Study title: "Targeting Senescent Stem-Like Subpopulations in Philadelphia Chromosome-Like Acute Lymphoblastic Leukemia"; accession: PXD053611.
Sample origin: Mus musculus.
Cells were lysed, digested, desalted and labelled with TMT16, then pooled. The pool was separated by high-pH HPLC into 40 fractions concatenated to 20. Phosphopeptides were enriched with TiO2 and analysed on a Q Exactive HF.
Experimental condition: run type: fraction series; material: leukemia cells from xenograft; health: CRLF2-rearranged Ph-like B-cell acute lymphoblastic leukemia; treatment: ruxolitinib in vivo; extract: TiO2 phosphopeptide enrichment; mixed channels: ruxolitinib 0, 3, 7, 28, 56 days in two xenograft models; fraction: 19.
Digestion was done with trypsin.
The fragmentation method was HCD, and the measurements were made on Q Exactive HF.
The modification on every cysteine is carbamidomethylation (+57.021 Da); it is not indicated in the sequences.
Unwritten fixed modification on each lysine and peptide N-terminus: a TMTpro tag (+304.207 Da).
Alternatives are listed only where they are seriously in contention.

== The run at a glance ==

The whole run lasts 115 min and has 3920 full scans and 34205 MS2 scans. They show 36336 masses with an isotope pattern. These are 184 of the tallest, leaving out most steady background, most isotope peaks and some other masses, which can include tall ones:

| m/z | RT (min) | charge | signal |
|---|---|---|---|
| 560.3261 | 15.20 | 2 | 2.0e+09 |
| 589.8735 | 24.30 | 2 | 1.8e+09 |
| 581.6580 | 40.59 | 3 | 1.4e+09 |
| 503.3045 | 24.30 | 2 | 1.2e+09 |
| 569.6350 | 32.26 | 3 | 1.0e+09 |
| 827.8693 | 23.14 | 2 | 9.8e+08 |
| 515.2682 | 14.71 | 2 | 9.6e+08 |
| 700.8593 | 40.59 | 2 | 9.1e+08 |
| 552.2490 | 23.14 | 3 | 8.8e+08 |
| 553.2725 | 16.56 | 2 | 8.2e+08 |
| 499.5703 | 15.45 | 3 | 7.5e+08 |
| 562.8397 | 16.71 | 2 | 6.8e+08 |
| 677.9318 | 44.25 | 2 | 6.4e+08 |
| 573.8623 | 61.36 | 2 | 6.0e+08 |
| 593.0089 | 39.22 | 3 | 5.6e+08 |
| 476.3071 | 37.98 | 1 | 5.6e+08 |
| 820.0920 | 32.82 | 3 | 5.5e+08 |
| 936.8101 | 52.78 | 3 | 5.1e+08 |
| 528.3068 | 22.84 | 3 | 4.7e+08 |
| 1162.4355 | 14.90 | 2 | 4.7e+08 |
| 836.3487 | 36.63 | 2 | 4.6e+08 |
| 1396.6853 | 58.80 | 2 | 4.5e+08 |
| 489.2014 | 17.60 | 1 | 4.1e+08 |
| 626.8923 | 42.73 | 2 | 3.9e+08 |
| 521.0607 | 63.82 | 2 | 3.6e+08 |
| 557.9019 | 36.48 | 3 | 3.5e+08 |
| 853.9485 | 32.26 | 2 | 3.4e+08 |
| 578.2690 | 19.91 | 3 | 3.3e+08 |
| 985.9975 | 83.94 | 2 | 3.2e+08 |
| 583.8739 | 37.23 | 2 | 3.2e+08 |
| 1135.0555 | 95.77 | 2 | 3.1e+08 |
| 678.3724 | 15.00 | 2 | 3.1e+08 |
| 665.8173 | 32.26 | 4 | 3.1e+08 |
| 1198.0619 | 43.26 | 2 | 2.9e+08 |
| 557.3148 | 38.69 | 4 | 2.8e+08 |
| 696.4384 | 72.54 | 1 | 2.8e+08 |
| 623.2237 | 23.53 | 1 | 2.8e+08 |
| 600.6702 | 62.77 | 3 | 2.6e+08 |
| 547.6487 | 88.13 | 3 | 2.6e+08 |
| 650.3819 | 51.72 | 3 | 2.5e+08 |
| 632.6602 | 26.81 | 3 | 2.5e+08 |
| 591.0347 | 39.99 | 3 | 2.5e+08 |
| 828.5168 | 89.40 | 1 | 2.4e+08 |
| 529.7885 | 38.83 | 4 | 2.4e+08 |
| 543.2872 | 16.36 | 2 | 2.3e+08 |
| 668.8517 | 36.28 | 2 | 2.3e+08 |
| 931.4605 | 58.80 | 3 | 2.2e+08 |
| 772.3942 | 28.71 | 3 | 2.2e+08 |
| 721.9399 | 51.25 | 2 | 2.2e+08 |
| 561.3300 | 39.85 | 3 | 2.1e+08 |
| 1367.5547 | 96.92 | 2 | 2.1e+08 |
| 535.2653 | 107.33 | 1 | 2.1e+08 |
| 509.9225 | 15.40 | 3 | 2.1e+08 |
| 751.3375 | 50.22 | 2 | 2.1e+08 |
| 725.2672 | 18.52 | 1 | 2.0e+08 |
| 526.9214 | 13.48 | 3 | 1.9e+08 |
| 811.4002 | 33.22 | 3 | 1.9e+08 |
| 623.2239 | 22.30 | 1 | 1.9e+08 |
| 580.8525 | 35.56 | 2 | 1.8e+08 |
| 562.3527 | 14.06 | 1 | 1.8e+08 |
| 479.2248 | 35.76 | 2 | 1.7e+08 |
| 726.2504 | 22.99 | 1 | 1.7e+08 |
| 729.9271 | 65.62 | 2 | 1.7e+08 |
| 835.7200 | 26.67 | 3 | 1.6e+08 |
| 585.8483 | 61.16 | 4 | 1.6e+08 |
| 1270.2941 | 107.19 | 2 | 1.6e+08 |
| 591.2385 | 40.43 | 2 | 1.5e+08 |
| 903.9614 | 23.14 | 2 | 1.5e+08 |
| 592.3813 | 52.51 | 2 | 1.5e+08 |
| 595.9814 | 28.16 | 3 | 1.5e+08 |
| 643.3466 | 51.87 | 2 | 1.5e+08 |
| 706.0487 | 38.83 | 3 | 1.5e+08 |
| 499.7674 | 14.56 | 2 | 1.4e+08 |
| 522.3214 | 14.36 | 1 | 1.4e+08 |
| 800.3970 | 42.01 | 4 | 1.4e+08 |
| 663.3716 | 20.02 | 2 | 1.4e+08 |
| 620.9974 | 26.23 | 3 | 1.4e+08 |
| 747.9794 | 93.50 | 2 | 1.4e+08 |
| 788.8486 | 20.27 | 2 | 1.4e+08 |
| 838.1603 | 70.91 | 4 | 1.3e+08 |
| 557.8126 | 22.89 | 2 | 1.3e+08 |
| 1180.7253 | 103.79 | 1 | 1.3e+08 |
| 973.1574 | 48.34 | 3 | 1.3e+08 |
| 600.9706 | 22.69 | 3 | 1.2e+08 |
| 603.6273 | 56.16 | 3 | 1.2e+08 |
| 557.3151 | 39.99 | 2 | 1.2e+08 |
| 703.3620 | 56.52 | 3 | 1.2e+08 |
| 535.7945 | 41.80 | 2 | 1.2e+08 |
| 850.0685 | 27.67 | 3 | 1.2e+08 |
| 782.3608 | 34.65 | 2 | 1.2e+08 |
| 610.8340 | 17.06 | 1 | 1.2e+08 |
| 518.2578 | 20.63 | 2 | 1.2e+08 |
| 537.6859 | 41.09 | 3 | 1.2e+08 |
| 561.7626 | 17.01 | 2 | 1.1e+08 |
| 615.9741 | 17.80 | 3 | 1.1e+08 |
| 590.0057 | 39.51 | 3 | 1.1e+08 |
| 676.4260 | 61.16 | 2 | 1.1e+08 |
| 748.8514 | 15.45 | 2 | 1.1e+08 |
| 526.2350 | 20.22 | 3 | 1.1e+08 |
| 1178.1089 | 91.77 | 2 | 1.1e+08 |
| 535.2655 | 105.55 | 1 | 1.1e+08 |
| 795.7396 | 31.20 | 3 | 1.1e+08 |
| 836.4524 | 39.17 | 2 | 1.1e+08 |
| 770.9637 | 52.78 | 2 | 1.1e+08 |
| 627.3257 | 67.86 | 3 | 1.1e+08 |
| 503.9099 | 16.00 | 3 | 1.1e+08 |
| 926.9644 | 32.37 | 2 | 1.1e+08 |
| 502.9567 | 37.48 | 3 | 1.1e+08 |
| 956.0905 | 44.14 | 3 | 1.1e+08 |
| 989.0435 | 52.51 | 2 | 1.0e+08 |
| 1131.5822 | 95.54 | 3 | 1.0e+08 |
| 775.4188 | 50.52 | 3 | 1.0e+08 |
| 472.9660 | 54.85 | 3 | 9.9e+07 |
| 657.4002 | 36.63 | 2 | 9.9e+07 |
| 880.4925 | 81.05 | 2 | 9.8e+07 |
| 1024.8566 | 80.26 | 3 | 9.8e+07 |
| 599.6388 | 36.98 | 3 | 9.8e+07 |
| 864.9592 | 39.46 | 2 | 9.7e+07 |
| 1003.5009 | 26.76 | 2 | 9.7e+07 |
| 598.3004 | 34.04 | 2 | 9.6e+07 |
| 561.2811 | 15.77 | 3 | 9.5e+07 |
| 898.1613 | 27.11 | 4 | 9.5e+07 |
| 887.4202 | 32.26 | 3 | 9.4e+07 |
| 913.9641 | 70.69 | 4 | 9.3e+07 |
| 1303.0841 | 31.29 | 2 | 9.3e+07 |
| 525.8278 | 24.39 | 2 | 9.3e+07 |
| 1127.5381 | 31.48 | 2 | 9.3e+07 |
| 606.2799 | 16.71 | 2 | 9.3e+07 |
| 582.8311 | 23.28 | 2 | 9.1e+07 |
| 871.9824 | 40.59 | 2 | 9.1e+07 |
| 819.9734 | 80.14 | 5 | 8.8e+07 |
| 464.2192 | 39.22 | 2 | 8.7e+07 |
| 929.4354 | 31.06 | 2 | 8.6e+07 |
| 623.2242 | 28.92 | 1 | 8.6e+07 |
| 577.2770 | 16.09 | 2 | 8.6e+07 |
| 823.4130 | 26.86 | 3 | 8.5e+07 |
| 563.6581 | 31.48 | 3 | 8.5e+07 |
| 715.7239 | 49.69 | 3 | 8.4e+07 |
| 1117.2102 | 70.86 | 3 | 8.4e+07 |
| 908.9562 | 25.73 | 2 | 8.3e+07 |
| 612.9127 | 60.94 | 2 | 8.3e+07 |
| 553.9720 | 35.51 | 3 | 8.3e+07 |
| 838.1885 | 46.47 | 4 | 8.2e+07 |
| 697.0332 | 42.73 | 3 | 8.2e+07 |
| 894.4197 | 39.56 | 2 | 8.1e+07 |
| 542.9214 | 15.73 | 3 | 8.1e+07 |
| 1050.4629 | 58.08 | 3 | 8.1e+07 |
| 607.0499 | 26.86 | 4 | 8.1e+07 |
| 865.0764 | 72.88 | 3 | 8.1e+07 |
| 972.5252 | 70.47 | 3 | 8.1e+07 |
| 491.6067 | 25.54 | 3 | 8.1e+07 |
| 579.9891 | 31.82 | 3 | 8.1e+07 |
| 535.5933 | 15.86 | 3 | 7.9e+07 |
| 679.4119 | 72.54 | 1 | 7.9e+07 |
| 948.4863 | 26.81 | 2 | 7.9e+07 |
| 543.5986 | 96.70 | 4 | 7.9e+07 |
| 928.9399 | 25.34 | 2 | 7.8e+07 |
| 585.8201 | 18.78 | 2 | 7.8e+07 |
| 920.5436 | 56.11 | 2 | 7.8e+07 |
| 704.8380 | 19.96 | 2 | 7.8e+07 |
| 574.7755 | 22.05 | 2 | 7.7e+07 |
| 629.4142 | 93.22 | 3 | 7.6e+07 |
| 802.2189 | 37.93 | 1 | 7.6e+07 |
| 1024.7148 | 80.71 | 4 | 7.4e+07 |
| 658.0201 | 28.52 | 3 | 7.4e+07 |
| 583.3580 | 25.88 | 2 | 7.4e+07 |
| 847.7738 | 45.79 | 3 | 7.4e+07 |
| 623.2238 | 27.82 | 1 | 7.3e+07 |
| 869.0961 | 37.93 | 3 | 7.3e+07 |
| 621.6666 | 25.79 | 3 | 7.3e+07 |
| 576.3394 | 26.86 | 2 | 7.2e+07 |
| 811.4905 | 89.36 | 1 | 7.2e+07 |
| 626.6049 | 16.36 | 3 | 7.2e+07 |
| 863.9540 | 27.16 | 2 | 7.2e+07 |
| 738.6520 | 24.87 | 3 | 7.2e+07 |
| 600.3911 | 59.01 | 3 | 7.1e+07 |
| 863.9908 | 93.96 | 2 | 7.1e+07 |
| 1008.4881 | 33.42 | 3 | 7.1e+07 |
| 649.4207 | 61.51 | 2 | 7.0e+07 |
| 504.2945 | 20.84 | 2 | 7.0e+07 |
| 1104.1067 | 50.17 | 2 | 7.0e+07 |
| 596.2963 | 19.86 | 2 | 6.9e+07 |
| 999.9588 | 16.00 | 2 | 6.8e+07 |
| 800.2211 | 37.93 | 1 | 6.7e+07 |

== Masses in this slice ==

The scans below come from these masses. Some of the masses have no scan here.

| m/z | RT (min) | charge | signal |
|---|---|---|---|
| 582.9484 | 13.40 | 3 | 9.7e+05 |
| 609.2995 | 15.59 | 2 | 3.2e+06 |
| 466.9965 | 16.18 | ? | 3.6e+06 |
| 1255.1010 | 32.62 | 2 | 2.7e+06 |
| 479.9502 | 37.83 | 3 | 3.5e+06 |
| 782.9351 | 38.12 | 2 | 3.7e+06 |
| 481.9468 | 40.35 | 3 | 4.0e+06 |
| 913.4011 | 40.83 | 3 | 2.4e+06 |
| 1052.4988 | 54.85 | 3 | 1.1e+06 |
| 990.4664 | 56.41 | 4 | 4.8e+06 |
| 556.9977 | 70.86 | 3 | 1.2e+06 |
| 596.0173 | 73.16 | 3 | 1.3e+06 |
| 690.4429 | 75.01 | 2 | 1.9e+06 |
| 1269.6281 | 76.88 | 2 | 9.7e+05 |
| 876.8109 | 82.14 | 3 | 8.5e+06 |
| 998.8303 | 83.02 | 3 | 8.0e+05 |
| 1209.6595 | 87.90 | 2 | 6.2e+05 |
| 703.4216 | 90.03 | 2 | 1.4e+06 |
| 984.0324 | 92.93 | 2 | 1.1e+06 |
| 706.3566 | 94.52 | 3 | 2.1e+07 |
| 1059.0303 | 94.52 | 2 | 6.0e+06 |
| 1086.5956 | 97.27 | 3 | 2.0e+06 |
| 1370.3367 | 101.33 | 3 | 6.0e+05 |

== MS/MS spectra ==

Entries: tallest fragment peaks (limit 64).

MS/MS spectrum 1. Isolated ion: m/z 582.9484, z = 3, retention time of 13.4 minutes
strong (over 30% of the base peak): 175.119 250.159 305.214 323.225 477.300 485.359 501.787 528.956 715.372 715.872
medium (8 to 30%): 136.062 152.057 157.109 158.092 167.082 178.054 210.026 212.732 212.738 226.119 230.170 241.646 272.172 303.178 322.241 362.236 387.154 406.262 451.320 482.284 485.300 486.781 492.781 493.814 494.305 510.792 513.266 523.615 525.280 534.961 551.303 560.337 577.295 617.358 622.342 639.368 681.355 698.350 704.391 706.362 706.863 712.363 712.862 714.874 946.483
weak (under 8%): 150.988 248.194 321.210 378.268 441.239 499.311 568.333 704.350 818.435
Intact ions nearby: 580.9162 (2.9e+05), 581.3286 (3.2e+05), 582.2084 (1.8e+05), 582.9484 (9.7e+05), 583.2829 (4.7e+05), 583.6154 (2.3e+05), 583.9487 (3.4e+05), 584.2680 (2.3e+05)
Best candidate: TAM[+15.9949]GSNQAS[+79.9663]PARR 99%
Peak assignments: 157.109 (y1-H2O); 158.092 (y1-NH3); 175.119 (y1); 241.646 (y4-NH3²⁺); 250.159 (y4²⁺); 305.214 (intact tag); 378.268 (a1); 406.262 (b1); 441.239 (y8-H3PO4²⁺); 477.300 (b2); 482.284 (y4-NH3); 499.311 (y4); 513.266 (y10-H3PO4²⁺); 560.337 (b3-CH4SO); 568.333 (y5-H3PO4); 617.358 (b4-CH4SO); 639.368 (y6-H3PO4); 681.355 (b4); 704.391 (b5-CH4SO); 818.435 (b6-CH4SO)

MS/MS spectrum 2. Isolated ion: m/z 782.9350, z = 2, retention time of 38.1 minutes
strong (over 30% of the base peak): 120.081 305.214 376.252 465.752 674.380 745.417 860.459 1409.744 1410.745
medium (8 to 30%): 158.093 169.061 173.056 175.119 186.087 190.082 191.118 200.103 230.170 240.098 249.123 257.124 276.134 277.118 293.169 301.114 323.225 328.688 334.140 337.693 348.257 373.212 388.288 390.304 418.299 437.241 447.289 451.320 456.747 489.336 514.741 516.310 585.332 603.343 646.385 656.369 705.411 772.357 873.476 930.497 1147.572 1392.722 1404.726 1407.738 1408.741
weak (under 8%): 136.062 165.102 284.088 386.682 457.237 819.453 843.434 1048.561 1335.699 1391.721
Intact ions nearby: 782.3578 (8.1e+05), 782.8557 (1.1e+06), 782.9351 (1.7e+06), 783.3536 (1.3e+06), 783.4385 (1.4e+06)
Best candidate: LATDNTQLQTR 99%
Peak assignments: 158.093 (y1-NH3); 175.119 (y1); 305.214 (intact tag); 390.304 (a1); 418.299 (b1); 489.336 (b2); 705.411 (b4); 819.453 (b5); 843.434 (y7-NH3); 860.459 (y7); 1048.561 (b7); 1147.572 (y10)

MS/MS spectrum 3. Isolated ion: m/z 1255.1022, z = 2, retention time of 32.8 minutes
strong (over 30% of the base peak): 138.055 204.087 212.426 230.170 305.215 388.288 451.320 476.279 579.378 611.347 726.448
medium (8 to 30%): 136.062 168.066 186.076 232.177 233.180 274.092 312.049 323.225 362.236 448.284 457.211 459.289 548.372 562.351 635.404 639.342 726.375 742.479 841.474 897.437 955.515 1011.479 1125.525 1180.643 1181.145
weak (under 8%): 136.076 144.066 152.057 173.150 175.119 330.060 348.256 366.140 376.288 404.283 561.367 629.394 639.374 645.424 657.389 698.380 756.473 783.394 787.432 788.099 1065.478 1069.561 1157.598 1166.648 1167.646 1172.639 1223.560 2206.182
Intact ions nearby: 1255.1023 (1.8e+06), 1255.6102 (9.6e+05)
Best candidate: GNYSGNNNNNSNNDFQK 99%
Peak assignments: 136.076 (Imm-Y); 305.215 (intact tag); 362.236 (b1); 448.284 (a2); 451.320 (y1); 476.279 (b2); 561.367 (y2-H2O); 562.351 (y2-NH3); 579.378 (y2); 611.347 (a3); 639.342 (b3); 698.380 (a4); 726.375 (b4); 726.448 (y3); 783.394 (b5); 841.474 (y4); 897.437 (b6); 955.515 (y5); 1011.479 (b7); 1065.478 (y16-H2O²⁺); 1069.561 (y6); 1125.525 (b8)

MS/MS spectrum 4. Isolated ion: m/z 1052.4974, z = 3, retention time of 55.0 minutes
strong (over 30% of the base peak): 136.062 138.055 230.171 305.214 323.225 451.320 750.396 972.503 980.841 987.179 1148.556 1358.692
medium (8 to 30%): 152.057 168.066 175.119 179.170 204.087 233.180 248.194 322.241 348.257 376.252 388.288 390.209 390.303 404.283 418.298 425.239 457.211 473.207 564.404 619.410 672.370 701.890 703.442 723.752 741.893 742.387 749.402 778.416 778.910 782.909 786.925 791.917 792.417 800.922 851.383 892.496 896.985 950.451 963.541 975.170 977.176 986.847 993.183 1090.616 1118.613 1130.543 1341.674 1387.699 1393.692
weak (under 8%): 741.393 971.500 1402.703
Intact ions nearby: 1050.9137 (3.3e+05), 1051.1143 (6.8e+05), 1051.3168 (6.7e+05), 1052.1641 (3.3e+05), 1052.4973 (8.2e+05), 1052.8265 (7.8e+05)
Best candidate: LREQGTES[+79.9663]RSST[+79.9663]PLPTVSSSAENTR picked at isotope +1 45% / LREQGTES[+79.9663]RSS[+79.9663]TPLPTVSSSAENTR picked at isotope +1 10% / LREQGTES[+79.9663]RS[+79.9663]STPLPTVSSSAENTR picked at isotope +1 10% / LREQGTESRSS[+79.9663]T[+79.9663]PLPTVSSSAENTR picked at isotope +1 5%
Localization is not certain.
Peak assignments (top candidate): 175.119 (y1); 305.214 (intact tag); 390.209 (y3); 390.303 (a1); 418.298 (b1); 672.370 (b9-H3PO4²⁺); 703.442 (b3); 851.383 (y8); 950.451 (y9); 1090.616 (a7); 1118.613 (b7); 1130.543 (y11-H2O); 1148.556 (y11); 1341.674 (y13-NH3); 1358.692 (y13)

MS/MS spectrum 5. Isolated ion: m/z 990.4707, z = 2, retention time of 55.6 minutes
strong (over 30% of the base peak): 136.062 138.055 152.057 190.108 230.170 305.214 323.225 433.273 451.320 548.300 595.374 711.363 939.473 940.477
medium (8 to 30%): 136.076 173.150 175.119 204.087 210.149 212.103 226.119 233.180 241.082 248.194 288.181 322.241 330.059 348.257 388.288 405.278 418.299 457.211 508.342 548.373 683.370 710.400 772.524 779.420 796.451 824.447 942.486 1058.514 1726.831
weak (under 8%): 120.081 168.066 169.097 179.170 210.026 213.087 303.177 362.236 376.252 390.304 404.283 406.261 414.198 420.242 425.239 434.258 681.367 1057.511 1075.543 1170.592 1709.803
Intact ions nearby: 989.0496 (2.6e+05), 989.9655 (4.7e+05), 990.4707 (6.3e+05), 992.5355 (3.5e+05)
Best candidate: QDYIDYS[+79.9663]DSGK picked at isotope +1 99%
Peak assignments: 136.076 (Imm-Y); 305.214 (intact tag); 405.278 (a1); 433.273 (b1); 451.320 (y1); 508.342 (y2); 548.300 (b2); 595.374 (y3); 683.370 (a3); 710.400 (y4); 711.363 (b3); 779.420 (y5-H3PO4); 796.451 (a4); 824.447 (b4); 939.473 (b5); 940.477 (b5 isotope); 942.486 (y6-H3PO4); 1057.511 (y7-H3PO4); 1058.514 (y7-H3PO4 isotope); 1170.592 (y8-H3PO4)

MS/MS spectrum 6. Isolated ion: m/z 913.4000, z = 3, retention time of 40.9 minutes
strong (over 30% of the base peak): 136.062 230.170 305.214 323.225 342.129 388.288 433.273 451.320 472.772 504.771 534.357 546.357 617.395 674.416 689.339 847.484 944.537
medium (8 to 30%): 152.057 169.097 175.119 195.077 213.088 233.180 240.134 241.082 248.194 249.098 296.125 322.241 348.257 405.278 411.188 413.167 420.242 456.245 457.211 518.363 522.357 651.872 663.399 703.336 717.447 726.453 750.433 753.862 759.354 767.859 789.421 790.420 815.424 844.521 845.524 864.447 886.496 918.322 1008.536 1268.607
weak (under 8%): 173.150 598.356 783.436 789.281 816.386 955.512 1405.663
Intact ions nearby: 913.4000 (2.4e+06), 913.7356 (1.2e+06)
Best candidate: QIAGPDS[+79.9663]ES[+79.9663]DHEPPSEM[+15.9949]K 99%
Peak assignments: 305.214 (intact tag); 405.278 (a1); 411.188 (int EPPS); 433.273 (b1); 451.320 (y1); 456.245 (y5²⁺); 472.772 (y6-CH4SO²⁺); 504.771 (y6²⁺); 518.363 (a2); 534.357 (y2-CH4SO); 546.357 (b2); 598.356 (y2); 617.395 (b3); 663.399 (y3-CH4SO); 674.416 (b4); 750.433 (y4-CH4SO); 847.484 (y5-CH4SO); 886.496 (b6); 944.537 (y6-CH4SO); 955.512 (b7-H3PO4); 1008.536 (y6)

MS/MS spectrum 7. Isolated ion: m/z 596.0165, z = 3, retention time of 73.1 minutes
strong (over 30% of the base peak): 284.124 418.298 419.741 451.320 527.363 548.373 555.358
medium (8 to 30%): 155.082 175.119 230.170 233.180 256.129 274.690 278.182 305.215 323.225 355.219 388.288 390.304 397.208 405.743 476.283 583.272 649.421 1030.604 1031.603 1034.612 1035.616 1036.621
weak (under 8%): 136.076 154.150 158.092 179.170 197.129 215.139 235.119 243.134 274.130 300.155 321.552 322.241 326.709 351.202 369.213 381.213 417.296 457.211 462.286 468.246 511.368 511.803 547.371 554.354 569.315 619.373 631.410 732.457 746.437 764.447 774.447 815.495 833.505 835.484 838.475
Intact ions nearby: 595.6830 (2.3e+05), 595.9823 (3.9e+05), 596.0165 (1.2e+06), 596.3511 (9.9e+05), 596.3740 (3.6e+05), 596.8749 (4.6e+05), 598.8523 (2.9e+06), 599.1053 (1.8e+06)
Best candidate: LHPGELADTPK 99%
Peak assignments: 155.082 (int PG); 215.139 (int EL-CO); 235.119 (int HP); 243.134 (int EL); 274.690 (y2²⁺); 278.182 (b2²⁺); 284.124 (int PGE); 300.155 (int GEL); 305.215 (intact tag); 326.709 (b3²⁺); 355.219 (b4²⁺); 390.304 (a1); 397.208 (int PGEL); 418.298 (b1); 419.741 (b5²⁺); 451.320 (y1); 468.246 (int PGELA); 476.283 (b6²⁺); 511.803 (b7²⁺); 527.363 (a2); 548.373 (y2); 555.358 (b2); 569.315 (b8²⁺); 583.272 (int PGELAD); 631.410 (y3-H2O); 649.421 (y3); 746.437 (y4-H2O); 764.447 (y4); 835.484 (y5); 838.475 (b5)

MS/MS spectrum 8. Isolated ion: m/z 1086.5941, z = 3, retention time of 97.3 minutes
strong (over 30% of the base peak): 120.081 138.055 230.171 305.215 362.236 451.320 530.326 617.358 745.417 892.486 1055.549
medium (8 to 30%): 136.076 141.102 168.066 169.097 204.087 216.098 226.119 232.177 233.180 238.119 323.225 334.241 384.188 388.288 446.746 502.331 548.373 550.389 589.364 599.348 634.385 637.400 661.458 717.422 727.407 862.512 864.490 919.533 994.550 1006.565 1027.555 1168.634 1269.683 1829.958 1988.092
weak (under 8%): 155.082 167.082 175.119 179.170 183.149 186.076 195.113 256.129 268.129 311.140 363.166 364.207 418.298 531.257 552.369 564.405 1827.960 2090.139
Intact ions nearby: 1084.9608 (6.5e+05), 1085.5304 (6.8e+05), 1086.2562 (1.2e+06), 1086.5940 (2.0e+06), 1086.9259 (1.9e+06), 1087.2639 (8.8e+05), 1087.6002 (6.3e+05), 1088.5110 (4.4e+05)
Best candidate: GPASQFYITPNTSLSPRQSGPQWK picked at isotope +2 85%
Peak assignments: 120.081 (Imm-F); 136.076 (Imm-Y); 141.102 (int PA-CO); 155.082 (int GP); 169.097 (int PA); 216.098 (int SQ); 226.119 (int PQ); 238.119 (int PAS-H2O); 256.129 (int PAS); 305.215 (intact tag); 311.140 (int FY); 334.241 (a1); 362.236 (b1); 363.166 (int SQF); 384.188 (int PASQ); 451.320 (y1); 502.331 (a3); 530.326 (b3); 531.257 (int PASQF); 589.364 (a4); 599.348 (b4-H2O); 617.358 (b4); 637.400 (y2); 717.422 (a5); 727.407 (b5-H2O); 745.417 (b5); 862.512 (y4); 864.490 (a6); 892.486 (b6); 919.533 (y5); 1006.565 (y6); 1027.555 (a7); 1055.549 (b7); 1168.634 (b8); 1269.683 (b9)

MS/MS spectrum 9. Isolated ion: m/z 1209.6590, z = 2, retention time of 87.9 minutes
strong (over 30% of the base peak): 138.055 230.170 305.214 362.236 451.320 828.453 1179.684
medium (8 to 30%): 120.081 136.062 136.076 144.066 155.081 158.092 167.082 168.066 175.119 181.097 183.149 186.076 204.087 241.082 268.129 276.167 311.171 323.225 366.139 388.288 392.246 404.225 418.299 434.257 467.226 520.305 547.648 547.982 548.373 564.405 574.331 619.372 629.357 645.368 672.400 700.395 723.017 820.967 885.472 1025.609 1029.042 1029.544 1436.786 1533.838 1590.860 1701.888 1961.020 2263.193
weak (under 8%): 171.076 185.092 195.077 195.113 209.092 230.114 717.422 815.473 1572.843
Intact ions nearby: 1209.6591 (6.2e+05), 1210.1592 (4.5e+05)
Best candidate: GPP[+15.9949]GAQGPP[+15.9949]GSPGPLGIAGLTGAR 70%
Peak assignments: 158.092 (y1-NH3); 175.119 (y1); 230.114 (int TGA); 268.129 (int PP[+15.9949]G); 305.214 (intact tag); 362.236 (b1); 404.225 (y4); 467.226 (int PP[+15.9949]GAQ); 574.331 (y6); 629.357 (b4); 645.368 (y7); 672.400 (a5); 700.395 (b5); 815.473 (y9); 828.453 (b6); 885.472 (b7); 1025.609 (y11); 1029.042 (y23²⁺); 1029.544 (y23²⁺ isotope); 1179.684 (y13); 1436.786 (y16); 1533.838 (y17); 1572.843 (y18-H2O); 1590.860 (y18); 1701.888 (y19-NH3)

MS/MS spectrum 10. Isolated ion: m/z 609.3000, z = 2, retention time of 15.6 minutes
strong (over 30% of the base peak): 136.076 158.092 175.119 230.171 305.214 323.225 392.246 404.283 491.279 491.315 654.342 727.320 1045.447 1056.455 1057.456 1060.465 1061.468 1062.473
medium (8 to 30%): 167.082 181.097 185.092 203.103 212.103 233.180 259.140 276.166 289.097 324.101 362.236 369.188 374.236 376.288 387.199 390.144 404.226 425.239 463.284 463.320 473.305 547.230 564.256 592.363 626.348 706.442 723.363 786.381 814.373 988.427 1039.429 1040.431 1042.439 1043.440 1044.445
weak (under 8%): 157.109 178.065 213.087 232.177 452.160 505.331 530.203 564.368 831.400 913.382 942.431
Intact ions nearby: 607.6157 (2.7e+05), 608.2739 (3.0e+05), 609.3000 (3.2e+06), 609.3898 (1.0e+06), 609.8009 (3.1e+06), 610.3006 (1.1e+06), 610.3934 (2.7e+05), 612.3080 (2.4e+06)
Best candidate: GEYCQTR 99%
Peak assignments: 136.076 (Imm-Y); 157.109 (y1-H2O); 158.092 (y1-NH3); 175.119 (y1); 259.140 (y2-NH3); 276.166 (y2); 305.214 (intact tag); 362.236 (b1); 387.199 (y3-NH3); 390.144 (int CQT); 404.226 (y3); 452.160 (int YCQ); 463.284 (a2); 491.279 (b2); 547.230 (y4-NH3); 564.256 (y4); 626.348 (a3); 654.342 (b3); 727.320 (y5); 786.381 (a4); 814.373 (b4); 942.431 (b5)

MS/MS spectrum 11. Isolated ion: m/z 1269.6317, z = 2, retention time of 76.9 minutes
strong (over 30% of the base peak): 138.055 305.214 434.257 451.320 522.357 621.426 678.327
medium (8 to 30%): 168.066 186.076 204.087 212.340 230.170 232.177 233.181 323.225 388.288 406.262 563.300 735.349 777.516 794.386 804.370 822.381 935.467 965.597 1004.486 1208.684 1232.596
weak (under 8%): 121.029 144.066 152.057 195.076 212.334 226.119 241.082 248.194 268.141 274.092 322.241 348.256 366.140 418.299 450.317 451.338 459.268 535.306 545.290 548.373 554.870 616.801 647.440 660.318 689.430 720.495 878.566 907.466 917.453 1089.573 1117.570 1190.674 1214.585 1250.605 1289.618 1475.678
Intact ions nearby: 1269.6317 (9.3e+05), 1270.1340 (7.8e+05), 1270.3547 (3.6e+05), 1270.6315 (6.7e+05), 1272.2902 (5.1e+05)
Best candidate: EEDGSLS[+79.9663]LDGADSTGVVAK 99%
Peak assignments: 305.214 (intact tag); 406.262 (a1); 434.257 (b1); 451.320 (y1); 522.357 (y2); 535.306 (a2); 545.290 (b2-H2O); 563.300 (b2); 621.426 (y3); 660.318 (b3-H2O); 678.327 (b3); 720.495 (y4); 735.349 (b4); 777.516 (y5); 794.386 (a5); 804.370 (b5-H2O); 822.381 (b5); 878.566 (y6); 907.466 (a6); 917.453 (b6-H2O); 935.467 (b6); 965.597 (y7); 1004.486 (b7-H3PO4); 1117.570 (b8-H3PO4); 1190.674 (y10-H2O); 1208.684 (y10); 1232.596 (b9-H3PO4); 1289.618 (b10-H3PO4); 1475.678 (b12-H3PO4)

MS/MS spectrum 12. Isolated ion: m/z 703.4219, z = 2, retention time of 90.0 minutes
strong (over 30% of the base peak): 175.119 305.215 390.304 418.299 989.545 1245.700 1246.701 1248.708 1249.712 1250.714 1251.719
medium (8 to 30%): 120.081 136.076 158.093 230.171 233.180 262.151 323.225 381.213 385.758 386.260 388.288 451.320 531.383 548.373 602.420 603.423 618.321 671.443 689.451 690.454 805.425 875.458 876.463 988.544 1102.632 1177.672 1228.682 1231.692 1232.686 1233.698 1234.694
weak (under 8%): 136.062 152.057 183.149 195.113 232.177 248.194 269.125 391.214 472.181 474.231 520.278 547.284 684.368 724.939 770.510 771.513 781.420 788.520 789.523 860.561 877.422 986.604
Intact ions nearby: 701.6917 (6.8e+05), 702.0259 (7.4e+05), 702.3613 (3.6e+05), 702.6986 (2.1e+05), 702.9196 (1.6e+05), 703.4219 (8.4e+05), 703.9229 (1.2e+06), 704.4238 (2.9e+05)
Best candidate: LIASVAGSVER 99%
Peak assignments: 158.093 (y1-NH3); 175.119 (y1); 305.215 (intact tag); 390.304 (a1); 418.299 (b1); 531.383 (b2); 547.284 (y5); 602.420 (b3); 618.321 (y6); 671.443 (b4-H2O); 689.451 (b4); 770.510 (b5-H2O); 788.520 (b5); 875.458 (y9); 988.544 (y10)

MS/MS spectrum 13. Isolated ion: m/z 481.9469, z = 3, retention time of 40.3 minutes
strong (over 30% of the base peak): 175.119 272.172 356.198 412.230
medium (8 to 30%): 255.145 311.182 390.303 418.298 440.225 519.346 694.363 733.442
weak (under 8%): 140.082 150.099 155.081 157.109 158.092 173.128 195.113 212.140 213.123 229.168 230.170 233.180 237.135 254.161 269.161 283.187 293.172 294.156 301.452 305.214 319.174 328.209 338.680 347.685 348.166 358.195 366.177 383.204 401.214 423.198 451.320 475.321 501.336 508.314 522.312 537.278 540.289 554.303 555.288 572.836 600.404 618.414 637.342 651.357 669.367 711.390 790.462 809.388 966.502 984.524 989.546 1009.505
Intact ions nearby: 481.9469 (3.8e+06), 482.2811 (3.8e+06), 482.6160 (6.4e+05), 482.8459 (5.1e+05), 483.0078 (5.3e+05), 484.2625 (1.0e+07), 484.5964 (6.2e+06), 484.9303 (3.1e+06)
Best candidate: ITVDGPREPR 99%
Peak assignments: 155.081 (int GP); 157.109 (y1-H2O); 158.092 (y1-NH3); 175.119 (y1); 254.161 (y2-H2O); 255.145 (y2-NH3); 272.172 (y2); 305.214 (intact tag); 311.182 (int GPR); 319.174 (y5-NH3²⁺); 347.685 (y6-NH3²⁺); 356.198 (y6²⁺); 383.204 (y3-H2O); 390.303 (a1); 401.214 (y3); 418.298 (b1); 440.225 (int GPRE); 501.336 (b2-H2O); 519.346 (b2); 522.312 (b7²⁺); 540.289 (y4-NH3); 600.404 (b3-H2O); 618.414 (b3); 637.342 (y5-NH3); 694.363 (y6-NH3); 711.390 (y6); 733.442 (b4); 790.462 (b5); 809.388 (y7-NH3); 1009.505 (y9-NH3)

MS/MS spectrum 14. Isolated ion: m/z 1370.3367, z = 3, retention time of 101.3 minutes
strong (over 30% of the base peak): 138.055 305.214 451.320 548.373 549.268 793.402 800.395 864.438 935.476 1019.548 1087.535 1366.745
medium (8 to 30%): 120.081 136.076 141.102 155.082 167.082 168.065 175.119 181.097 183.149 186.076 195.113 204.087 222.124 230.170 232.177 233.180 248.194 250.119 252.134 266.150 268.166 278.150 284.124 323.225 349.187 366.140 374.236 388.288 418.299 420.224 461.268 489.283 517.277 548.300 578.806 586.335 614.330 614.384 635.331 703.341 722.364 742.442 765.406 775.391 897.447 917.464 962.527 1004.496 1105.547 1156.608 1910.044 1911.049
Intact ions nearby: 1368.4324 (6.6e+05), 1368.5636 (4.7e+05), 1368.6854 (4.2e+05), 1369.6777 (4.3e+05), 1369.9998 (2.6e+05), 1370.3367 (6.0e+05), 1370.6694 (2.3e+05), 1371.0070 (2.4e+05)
Best candidate: S[+79.9663]SSSSAAAST[+79.9663]PPPGPPAPADPLGYLPLHGGYQYK picked at isotope +2 40% / S[+79.9663]SSSSAAAS[+79.9663]TPPPGPPAPADPLGYLPLHGGYQYK picked at isotope +2 15% / SSSSS[+79.9663]AAAST[+79.9663]PPPGPPAPADPLGYLPLHGGYQYK picked at isotope +2 10% / SS[+79.9663]SSSAAAST[+79.9663]PPPGPPAPADPLGYLPLHGGYQYK picked at isotope +2 5%
Localization is not certain.
Peak assignments (top candidate): 136.076 (Imm-Y); 252.134 (int PPG); 266.150 (int PPA); 268.166 (int PLG); 284.124 (int PAD); 305.214 (intact tag); 349.187 (int PPPG); 420.224 (int PGPPA); 451.320 (y1); 461.268 (b2-H3PO4); 517.277 (int PPGPPA); 548.300 (b3-H3PO4); 549.268 (int PPAPAD); 578.806 (y7²⁺); 614.384 (y2); 635.331 (b4-H3PO4); 722.364 (b5-H3PO4); 742.442 (y3); 793.402 (b6-H3PO4); 864.438 (b7-H3PO4); 935.476 (b8-H3PO4); 962.527 (y5); 1019.548 (y6); 1156.608 (y7); 1366.745 (y9); 1910.044 (y14); 1911.049 (y14 isotope)

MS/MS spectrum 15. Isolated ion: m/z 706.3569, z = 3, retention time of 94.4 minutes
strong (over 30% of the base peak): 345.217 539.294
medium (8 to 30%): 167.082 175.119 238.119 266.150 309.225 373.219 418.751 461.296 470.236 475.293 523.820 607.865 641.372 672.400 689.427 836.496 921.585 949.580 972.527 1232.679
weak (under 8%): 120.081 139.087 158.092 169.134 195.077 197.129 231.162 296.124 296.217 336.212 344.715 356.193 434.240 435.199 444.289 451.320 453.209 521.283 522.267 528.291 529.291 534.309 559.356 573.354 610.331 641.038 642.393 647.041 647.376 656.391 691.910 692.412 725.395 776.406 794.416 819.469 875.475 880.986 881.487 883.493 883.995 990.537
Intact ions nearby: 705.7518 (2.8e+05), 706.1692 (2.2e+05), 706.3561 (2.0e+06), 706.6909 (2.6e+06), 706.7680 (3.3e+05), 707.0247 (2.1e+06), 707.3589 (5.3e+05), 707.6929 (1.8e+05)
Best candidate: RIDFIPVS[+79.9663]PAPS[+79.9663]PTR 99%
Peak assignments: 120.081 (Imm-F); 158.092 (y1-NH3); 169.134 (int PV-CO); 175.119 (y1); 197.129 (int PV); 231.162 (b1²⁺); 266.150 (int PAP); 336.212 (b3-H2O²⁺); 345.217 (b3²⁺); 356.193 (y3-NH3); 373.219 (y3); 418.751 (b4²⁺); 475.293 (b5²⁺); 523.820 (b6²⁺); 539.294 (y5-H3PO4); 573.354 (b7²⁺); 607.865 (b8-H3PO4²⁺); 610.331 (y6-H3PO4); 656.391 (b9-H3PO4²⁺); 672.400 (b3-NH3); 689.427 (b3); 691.910 (b10-H3PO4²⁺); 692.412 (b10-H3PO4²⁺ isotope); 819.469 (b4-NH3); 836.496 (b4); 921.585 (a5); 949.580 (b5)

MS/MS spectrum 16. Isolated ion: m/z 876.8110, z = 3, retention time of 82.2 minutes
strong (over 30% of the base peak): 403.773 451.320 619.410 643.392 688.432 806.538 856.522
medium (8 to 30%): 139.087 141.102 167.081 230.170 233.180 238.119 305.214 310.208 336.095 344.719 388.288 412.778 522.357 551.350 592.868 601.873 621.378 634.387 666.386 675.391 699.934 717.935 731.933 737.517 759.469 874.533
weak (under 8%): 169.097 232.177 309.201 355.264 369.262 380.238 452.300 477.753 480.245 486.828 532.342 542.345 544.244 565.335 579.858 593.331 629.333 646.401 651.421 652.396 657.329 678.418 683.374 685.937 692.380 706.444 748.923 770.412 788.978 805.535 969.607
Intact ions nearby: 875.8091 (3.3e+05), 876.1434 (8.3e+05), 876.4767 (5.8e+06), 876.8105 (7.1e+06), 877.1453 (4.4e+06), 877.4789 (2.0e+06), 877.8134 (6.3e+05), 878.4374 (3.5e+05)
Best candidate: KS[+79.9663]PPTTM[+15.9949]LLPAS[+79.9663]PAK picked at isotope +1 99%
Peak assignments: 141.102 (int PA-CO); 169.097 (int PA); 305.214 (intact tag); 310.208 (y3²⁺); 336.095 (int PAS[+79.9663]); 344.719 (y4-H3PO4²⁺); 369.262 (b1²⁺); 380.238 (y5-H3PO4²⁺); 403.773 (b2-H3PO4²⁺); 451.320 (y1); 452.300 (b3-H3PO4²⁺); 477.753 (y6²⁺); 522.357 (y2); 544.244 (int PPTTM[+15.9949]); 551.350 (b5-H3PO4²⁺); 601.873 (b6-H3PO4²⁺); 619.410 (y3); 657.329 (int PPTTM[+15.9949]L); 675.391 (b7-H3PO4²⁺); 688.432 (y4-H3PO4); 731.933 (b8-H3PO4²⁺); 737.517 (b1); 759.469 (y5-H3PO4); 806.538 (b2-H3PO4); 856.522 (y6-H3PO4); 969.607 (y7-H3PO4)

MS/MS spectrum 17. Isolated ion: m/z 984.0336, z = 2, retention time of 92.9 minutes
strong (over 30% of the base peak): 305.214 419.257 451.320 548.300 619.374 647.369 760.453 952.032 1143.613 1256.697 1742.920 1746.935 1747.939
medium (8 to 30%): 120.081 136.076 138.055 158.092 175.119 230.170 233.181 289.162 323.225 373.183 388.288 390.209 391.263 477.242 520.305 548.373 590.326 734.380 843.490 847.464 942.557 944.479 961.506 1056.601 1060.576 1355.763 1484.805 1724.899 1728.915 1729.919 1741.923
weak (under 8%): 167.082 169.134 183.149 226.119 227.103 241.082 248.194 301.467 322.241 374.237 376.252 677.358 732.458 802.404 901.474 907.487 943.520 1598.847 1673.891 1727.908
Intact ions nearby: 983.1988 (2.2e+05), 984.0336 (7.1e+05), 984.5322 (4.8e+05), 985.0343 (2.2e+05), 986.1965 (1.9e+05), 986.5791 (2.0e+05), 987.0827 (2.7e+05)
Best candidate: NEVLM[+15.9949]VNIGSLSTGGR 99%
Peak assignments: 158.092 (y1-NH3); 175.119 (y1); 289.162 (y3); 305.214 (intact tag); 373.183 (y4-NH3); 390.209 (y4); 391.263 (a1); 419.257 (b1); 477.242 (y5); 520.305 (a2); 548.300 (b2); 590.326 (y6); 619.374 (a3); 647.369 (b3); 677.358 (y7); 732.458 (a4); 734.380 (y8); 760.453 (b4); 843.490 (b5-CH4SO); 847.464 (y9); 907.487 (b5); 942.557 (b6-CH4SO); 944.479 (y10-NH3); 952.032 (precursor-CH4SO²⁺); 961.506 (y10); 1056.601 (b7-CH4SO); 1060.576 (y11); 1143.613 (y12-CH4SO); 1256.697 (y13-CH4SO); 1355.763 (y14-CH4SO); 1484.805 (y15-CH4SO)

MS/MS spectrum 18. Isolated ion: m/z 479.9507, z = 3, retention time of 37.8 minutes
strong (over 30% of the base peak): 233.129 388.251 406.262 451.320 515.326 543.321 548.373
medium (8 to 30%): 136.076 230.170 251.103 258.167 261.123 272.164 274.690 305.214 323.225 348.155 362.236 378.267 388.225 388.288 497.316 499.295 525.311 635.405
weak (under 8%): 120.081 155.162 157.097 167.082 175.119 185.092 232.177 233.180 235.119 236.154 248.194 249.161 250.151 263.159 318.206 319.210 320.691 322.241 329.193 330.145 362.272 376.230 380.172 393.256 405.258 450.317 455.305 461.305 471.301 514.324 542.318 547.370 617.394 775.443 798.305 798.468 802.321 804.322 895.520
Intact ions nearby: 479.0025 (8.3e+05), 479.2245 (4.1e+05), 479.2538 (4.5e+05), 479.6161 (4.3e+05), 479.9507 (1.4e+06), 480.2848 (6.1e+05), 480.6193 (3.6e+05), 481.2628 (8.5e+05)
Best candidate: THPYSPK 99%
Peak assignments: 136.076 (Imm-Y); 157.097 (int SP-CO); 167.082 (int SP-H2O); 185.092 (int SP); 233.129 (int PY-CO); 235.119 (int HP); 251.103 (int YS); 261.123 (int PY); 263.159 (b2-H2O²⁺); 272.164 (b2²⁺); 274.690 (y2²⁺); 305.214 (intact tag); 318.206 (y3²⁺); 320.691 (b3²⁺); 330.145 (int PYS-H2O); 348.155 (int PYS); 378.267 (a1); 406.262 (b1); 451.320 (y1); 515.326 (a2); 525.311 (b2-H2O); 543.321 (b2); 548.373 (y2); 617.394 (y3-H2O); 635.405 (y3); 798.468 (y4); 895.520 (y5)

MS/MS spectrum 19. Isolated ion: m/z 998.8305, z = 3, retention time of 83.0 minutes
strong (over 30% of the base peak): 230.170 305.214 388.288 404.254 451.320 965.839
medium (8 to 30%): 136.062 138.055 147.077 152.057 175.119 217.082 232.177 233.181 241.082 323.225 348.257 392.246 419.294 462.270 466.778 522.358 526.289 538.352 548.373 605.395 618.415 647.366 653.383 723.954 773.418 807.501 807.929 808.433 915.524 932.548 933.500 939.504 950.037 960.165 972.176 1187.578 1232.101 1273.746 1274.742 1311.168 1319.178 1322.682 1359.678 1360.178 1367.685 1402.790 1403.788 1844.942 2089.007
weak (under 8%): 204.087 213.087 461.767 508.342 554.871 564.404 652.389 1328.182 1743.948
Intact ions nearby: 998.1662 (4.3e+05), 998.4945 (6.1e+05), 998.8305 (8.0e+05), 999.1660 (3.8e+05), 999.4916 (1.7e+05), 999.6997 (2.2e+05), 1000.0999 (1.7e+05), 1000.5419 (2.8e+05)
Best candidate: unidentified

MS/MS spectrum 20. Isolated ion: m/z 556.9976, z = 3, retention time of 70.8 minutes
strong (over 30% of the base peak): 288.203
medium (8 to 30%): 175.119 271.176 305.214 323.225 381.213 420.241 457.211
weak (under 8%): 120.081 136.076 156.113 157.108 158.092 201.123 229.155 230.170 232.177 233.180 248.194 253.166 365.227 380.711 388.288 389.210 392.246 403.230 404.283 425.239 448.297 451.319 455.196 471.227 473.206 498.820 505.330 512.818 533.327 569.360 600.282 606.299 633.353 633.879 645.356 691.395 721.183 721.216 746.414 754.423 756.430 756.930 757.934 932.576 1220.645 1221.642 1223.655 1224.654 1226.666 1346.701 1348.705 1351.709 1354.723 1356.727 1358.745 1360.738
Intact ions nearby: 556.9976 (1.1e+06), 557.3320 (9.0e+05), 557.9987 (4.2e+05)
Best candidate: SKAELEDLR 99%
Peak assignments: 157.108 (y1-H2O); 158.092 (y1-NH3); 175.119 (y1); 271.176 (y2-NH3); 288.203 (y2); 305.214 (intact tag); 392.246 (b1); 403.230 (y3); 448.297 (b3²⁺); 512.818 (b4²⁺); 569.360 (b5²⁺); 633.879 (b6²⁺); 645.356 (y5); 691.395 (b7²⁺)

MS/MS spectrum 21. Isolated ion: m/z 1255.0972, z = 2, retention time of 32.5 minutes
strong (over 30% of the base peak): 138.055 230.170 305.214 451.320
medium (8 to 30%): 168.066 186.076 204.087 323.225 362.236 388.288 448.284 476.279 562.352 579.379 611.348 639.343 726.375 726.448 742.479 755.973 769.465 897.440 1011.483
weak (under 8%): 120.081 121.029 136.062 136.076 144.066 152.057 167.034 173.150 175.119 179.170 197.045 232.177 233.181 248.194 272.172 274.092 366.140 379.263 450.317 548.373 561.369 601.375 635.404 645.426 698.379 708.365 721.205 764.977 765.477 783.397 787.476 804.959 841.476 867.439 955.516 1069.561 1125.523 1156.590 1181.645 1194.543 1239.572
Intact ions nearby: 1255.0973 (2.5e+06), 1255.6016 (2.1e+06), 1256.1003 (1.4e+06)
Same precursor as scan 3 and at about the same time. Recurring here: scan 3's b7, b8, y1, y2, y3, y4, y5 and y6.
Best candidate: GNYSGNNNNNSNNDFQK 99%
Peak assignments: 120.081 (Imm-F); 136.076 (Imm-Y); 305.214 (intact tag); 362.236 (b1); 448.284 (a2); 451.320 (y1); 476.279 (b2); 561.369 (y2-H2O); 562.352 (y2-NH3); 579.379 (y2); 611.348 (a3); 639.343 (b3); 698.379 (a4); 708.365 (b4-H2O); 726.375 (b4); 726.448 (y3); 783.397 (b5); 841.476 (y4); 897.440 (b6); 955.516 (y5); 1011.483 (b7); 1069.561 (y6); 1125.523 (b8); 1156.590 (y7); 1239.572 (b9)

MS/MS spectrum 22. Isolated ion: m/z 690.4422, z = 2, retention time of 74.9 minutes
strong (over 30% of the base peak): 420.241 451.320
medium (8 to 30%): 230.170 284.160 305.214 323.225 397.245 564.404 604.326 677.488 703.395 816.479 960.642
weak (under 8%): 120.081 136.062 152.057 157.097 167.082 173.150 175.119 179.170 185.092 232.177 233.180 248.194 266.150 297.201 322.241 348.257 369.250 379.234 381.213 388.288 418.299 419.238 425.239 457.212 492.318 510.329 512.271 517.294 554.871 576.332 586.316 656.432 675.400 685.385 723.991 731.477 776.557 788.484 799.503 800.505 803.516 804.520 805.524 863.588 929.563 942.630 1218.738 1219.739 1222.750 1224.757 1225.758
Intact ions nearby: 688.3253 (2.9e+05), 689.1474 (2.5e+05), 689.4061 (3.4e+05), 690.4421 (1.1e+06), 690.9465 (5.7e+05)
Best candidate: DPSVLIK 99%
Peak assignments: 157.097 (int PS-CO); 167.082 (int PS-H2O); 185.092 (int PS); 266.150 (int PSV-H2O); 284.160 (int PSV); 305.214 (intact tag); 397.245 (int PSVL); 420.241 (b1); 451.320 (y1); 510.329 (int PSVLI); 517.294 (b2); 564.404 (y2); 576.332 (a3); 586.316 (b3-H2O); 604.326 (b3); 675.400 (a4); 677.488 (y3); 685.385 (b4-H2O); 703.395 (b4); 776.557 (y4); 788.484 (a5); 816.479 (b5); 863.588 (y5); 929.563 (b6); 942.630 (y6-H2O); 960.642 (y6)

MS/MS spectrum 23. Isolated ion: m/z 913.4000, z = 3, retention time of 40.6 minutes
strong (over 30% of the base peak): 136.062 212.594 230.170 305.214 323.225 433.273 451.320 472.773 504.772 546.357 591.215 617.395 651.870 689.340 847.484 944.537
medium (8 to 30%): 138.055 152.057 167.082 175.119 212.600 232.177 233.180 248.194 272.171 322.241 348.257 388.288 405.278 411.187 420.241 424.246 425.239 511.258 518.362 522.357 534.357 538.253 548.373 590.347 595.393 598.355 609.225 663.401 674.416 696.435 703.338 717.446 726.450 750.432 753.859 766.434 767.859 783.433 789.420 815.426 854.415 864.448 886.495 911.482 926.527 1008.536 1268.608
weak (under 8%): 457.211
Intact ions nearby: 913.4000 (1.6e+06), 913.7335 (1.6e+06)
Same precursor as scan 6 and at about the same time. The peaks in common include scan 6's b2, b3, b4, b6, y1, y2, y6 and y6²⁺.
Best candidate: QIAGPDS[+79.9663]ES[+79.9663]DHEPPSEM[+15.9949]K 99%
Peak assignments: 305.214 (intact tag); 405.278 (a1); 411.187 (int EPPS); 433.273 (b1); 451.320 (y1); 472.773 (y6-CH4SO²⁺); 504.772 (y6²⁺); 518.362 (a2); 534.357 (y2-CH4SO); 546.357 (b2); 598.355 (y2); 617.395 (b3); 663.401 (y3-CH4SO); 674.416 (b4); 750.432 (y4-CH4SO); 847.484 (y5-CH4SO); 886.495 (b6); 911.482 (y5); 944.537 (y6-CH4SO); 1008.536 (y6)

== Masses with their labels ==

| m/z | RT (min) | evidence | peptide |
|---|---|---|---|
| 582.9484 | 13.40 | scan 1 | TAM[+15.9949]GSNQAS[+79.9663]PARR |
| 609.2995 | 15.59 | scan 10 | GEYCQTR |
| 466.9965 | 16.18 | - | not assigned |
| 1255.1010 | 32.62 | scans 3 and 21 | GNYSGNNNNNSNNDFQK |
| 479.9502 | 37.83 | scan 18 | THPYSPK |
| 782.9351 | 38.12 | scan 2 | LATDNTQLQTR |
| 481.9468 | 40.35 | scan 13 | ITVDGPREPR |
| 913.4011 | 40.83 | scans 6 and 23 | QIAGPDS[+79.9663]ES[+79.9663]DHEPPSEM[+15.9949]K |
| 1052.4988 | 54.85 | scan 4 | LREQGTES[+79.9663]RSST[+79.9663]PLPTVSSSAENTR picked at isotope +1 (only a guess) |
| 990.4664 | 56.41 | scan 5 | QDYIDYS[+79.9663]DSGK picked at isotope +1 |
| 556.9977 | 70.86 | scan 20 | SKAELEDLR |
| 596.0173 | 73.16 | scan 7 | LHPGELADTPK |
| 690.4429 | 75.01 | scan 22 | DPSVLIK |
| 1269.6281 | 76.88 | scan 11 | EEDGSLS[+79.9663]LDGADSTGVVAK |
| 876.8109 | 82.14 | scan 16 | KS[+79.9663]PPTTM[+15.9949]LLPAS[+79.9663]PAK picked at isotope +1 |
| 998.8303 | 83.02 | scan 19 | not assigned |
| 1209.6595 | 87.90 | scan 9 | GPP[+15.9949]GAQGPP[+15.9949]GSPGPLGIAGLTGAR (uncertain) |
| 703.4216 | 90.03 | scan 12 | LIASVAGSVER |
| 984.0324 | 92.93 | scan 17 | NEVLM[+15.9949]VNIGSLSTGGR |
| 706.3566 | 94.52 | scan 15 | RIDFIPVS[+79.9663]PAPS[+79.9663]PTR |
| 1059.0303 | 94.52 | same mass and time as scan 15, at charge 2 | RIDFIPVS[+79.9663]PAPS[+79.9663]PTR |
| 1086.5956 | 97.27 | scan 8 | GPASQFYITPNTSLSPRQSGPQWK picked at isotope +2 |
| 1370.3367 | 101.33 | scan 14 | S[+79.9663]SSSSAAAST[+79.9663]PPPGPPAPADPLGYLPLHGGYQYK picked at isotope +2 (only a guess) |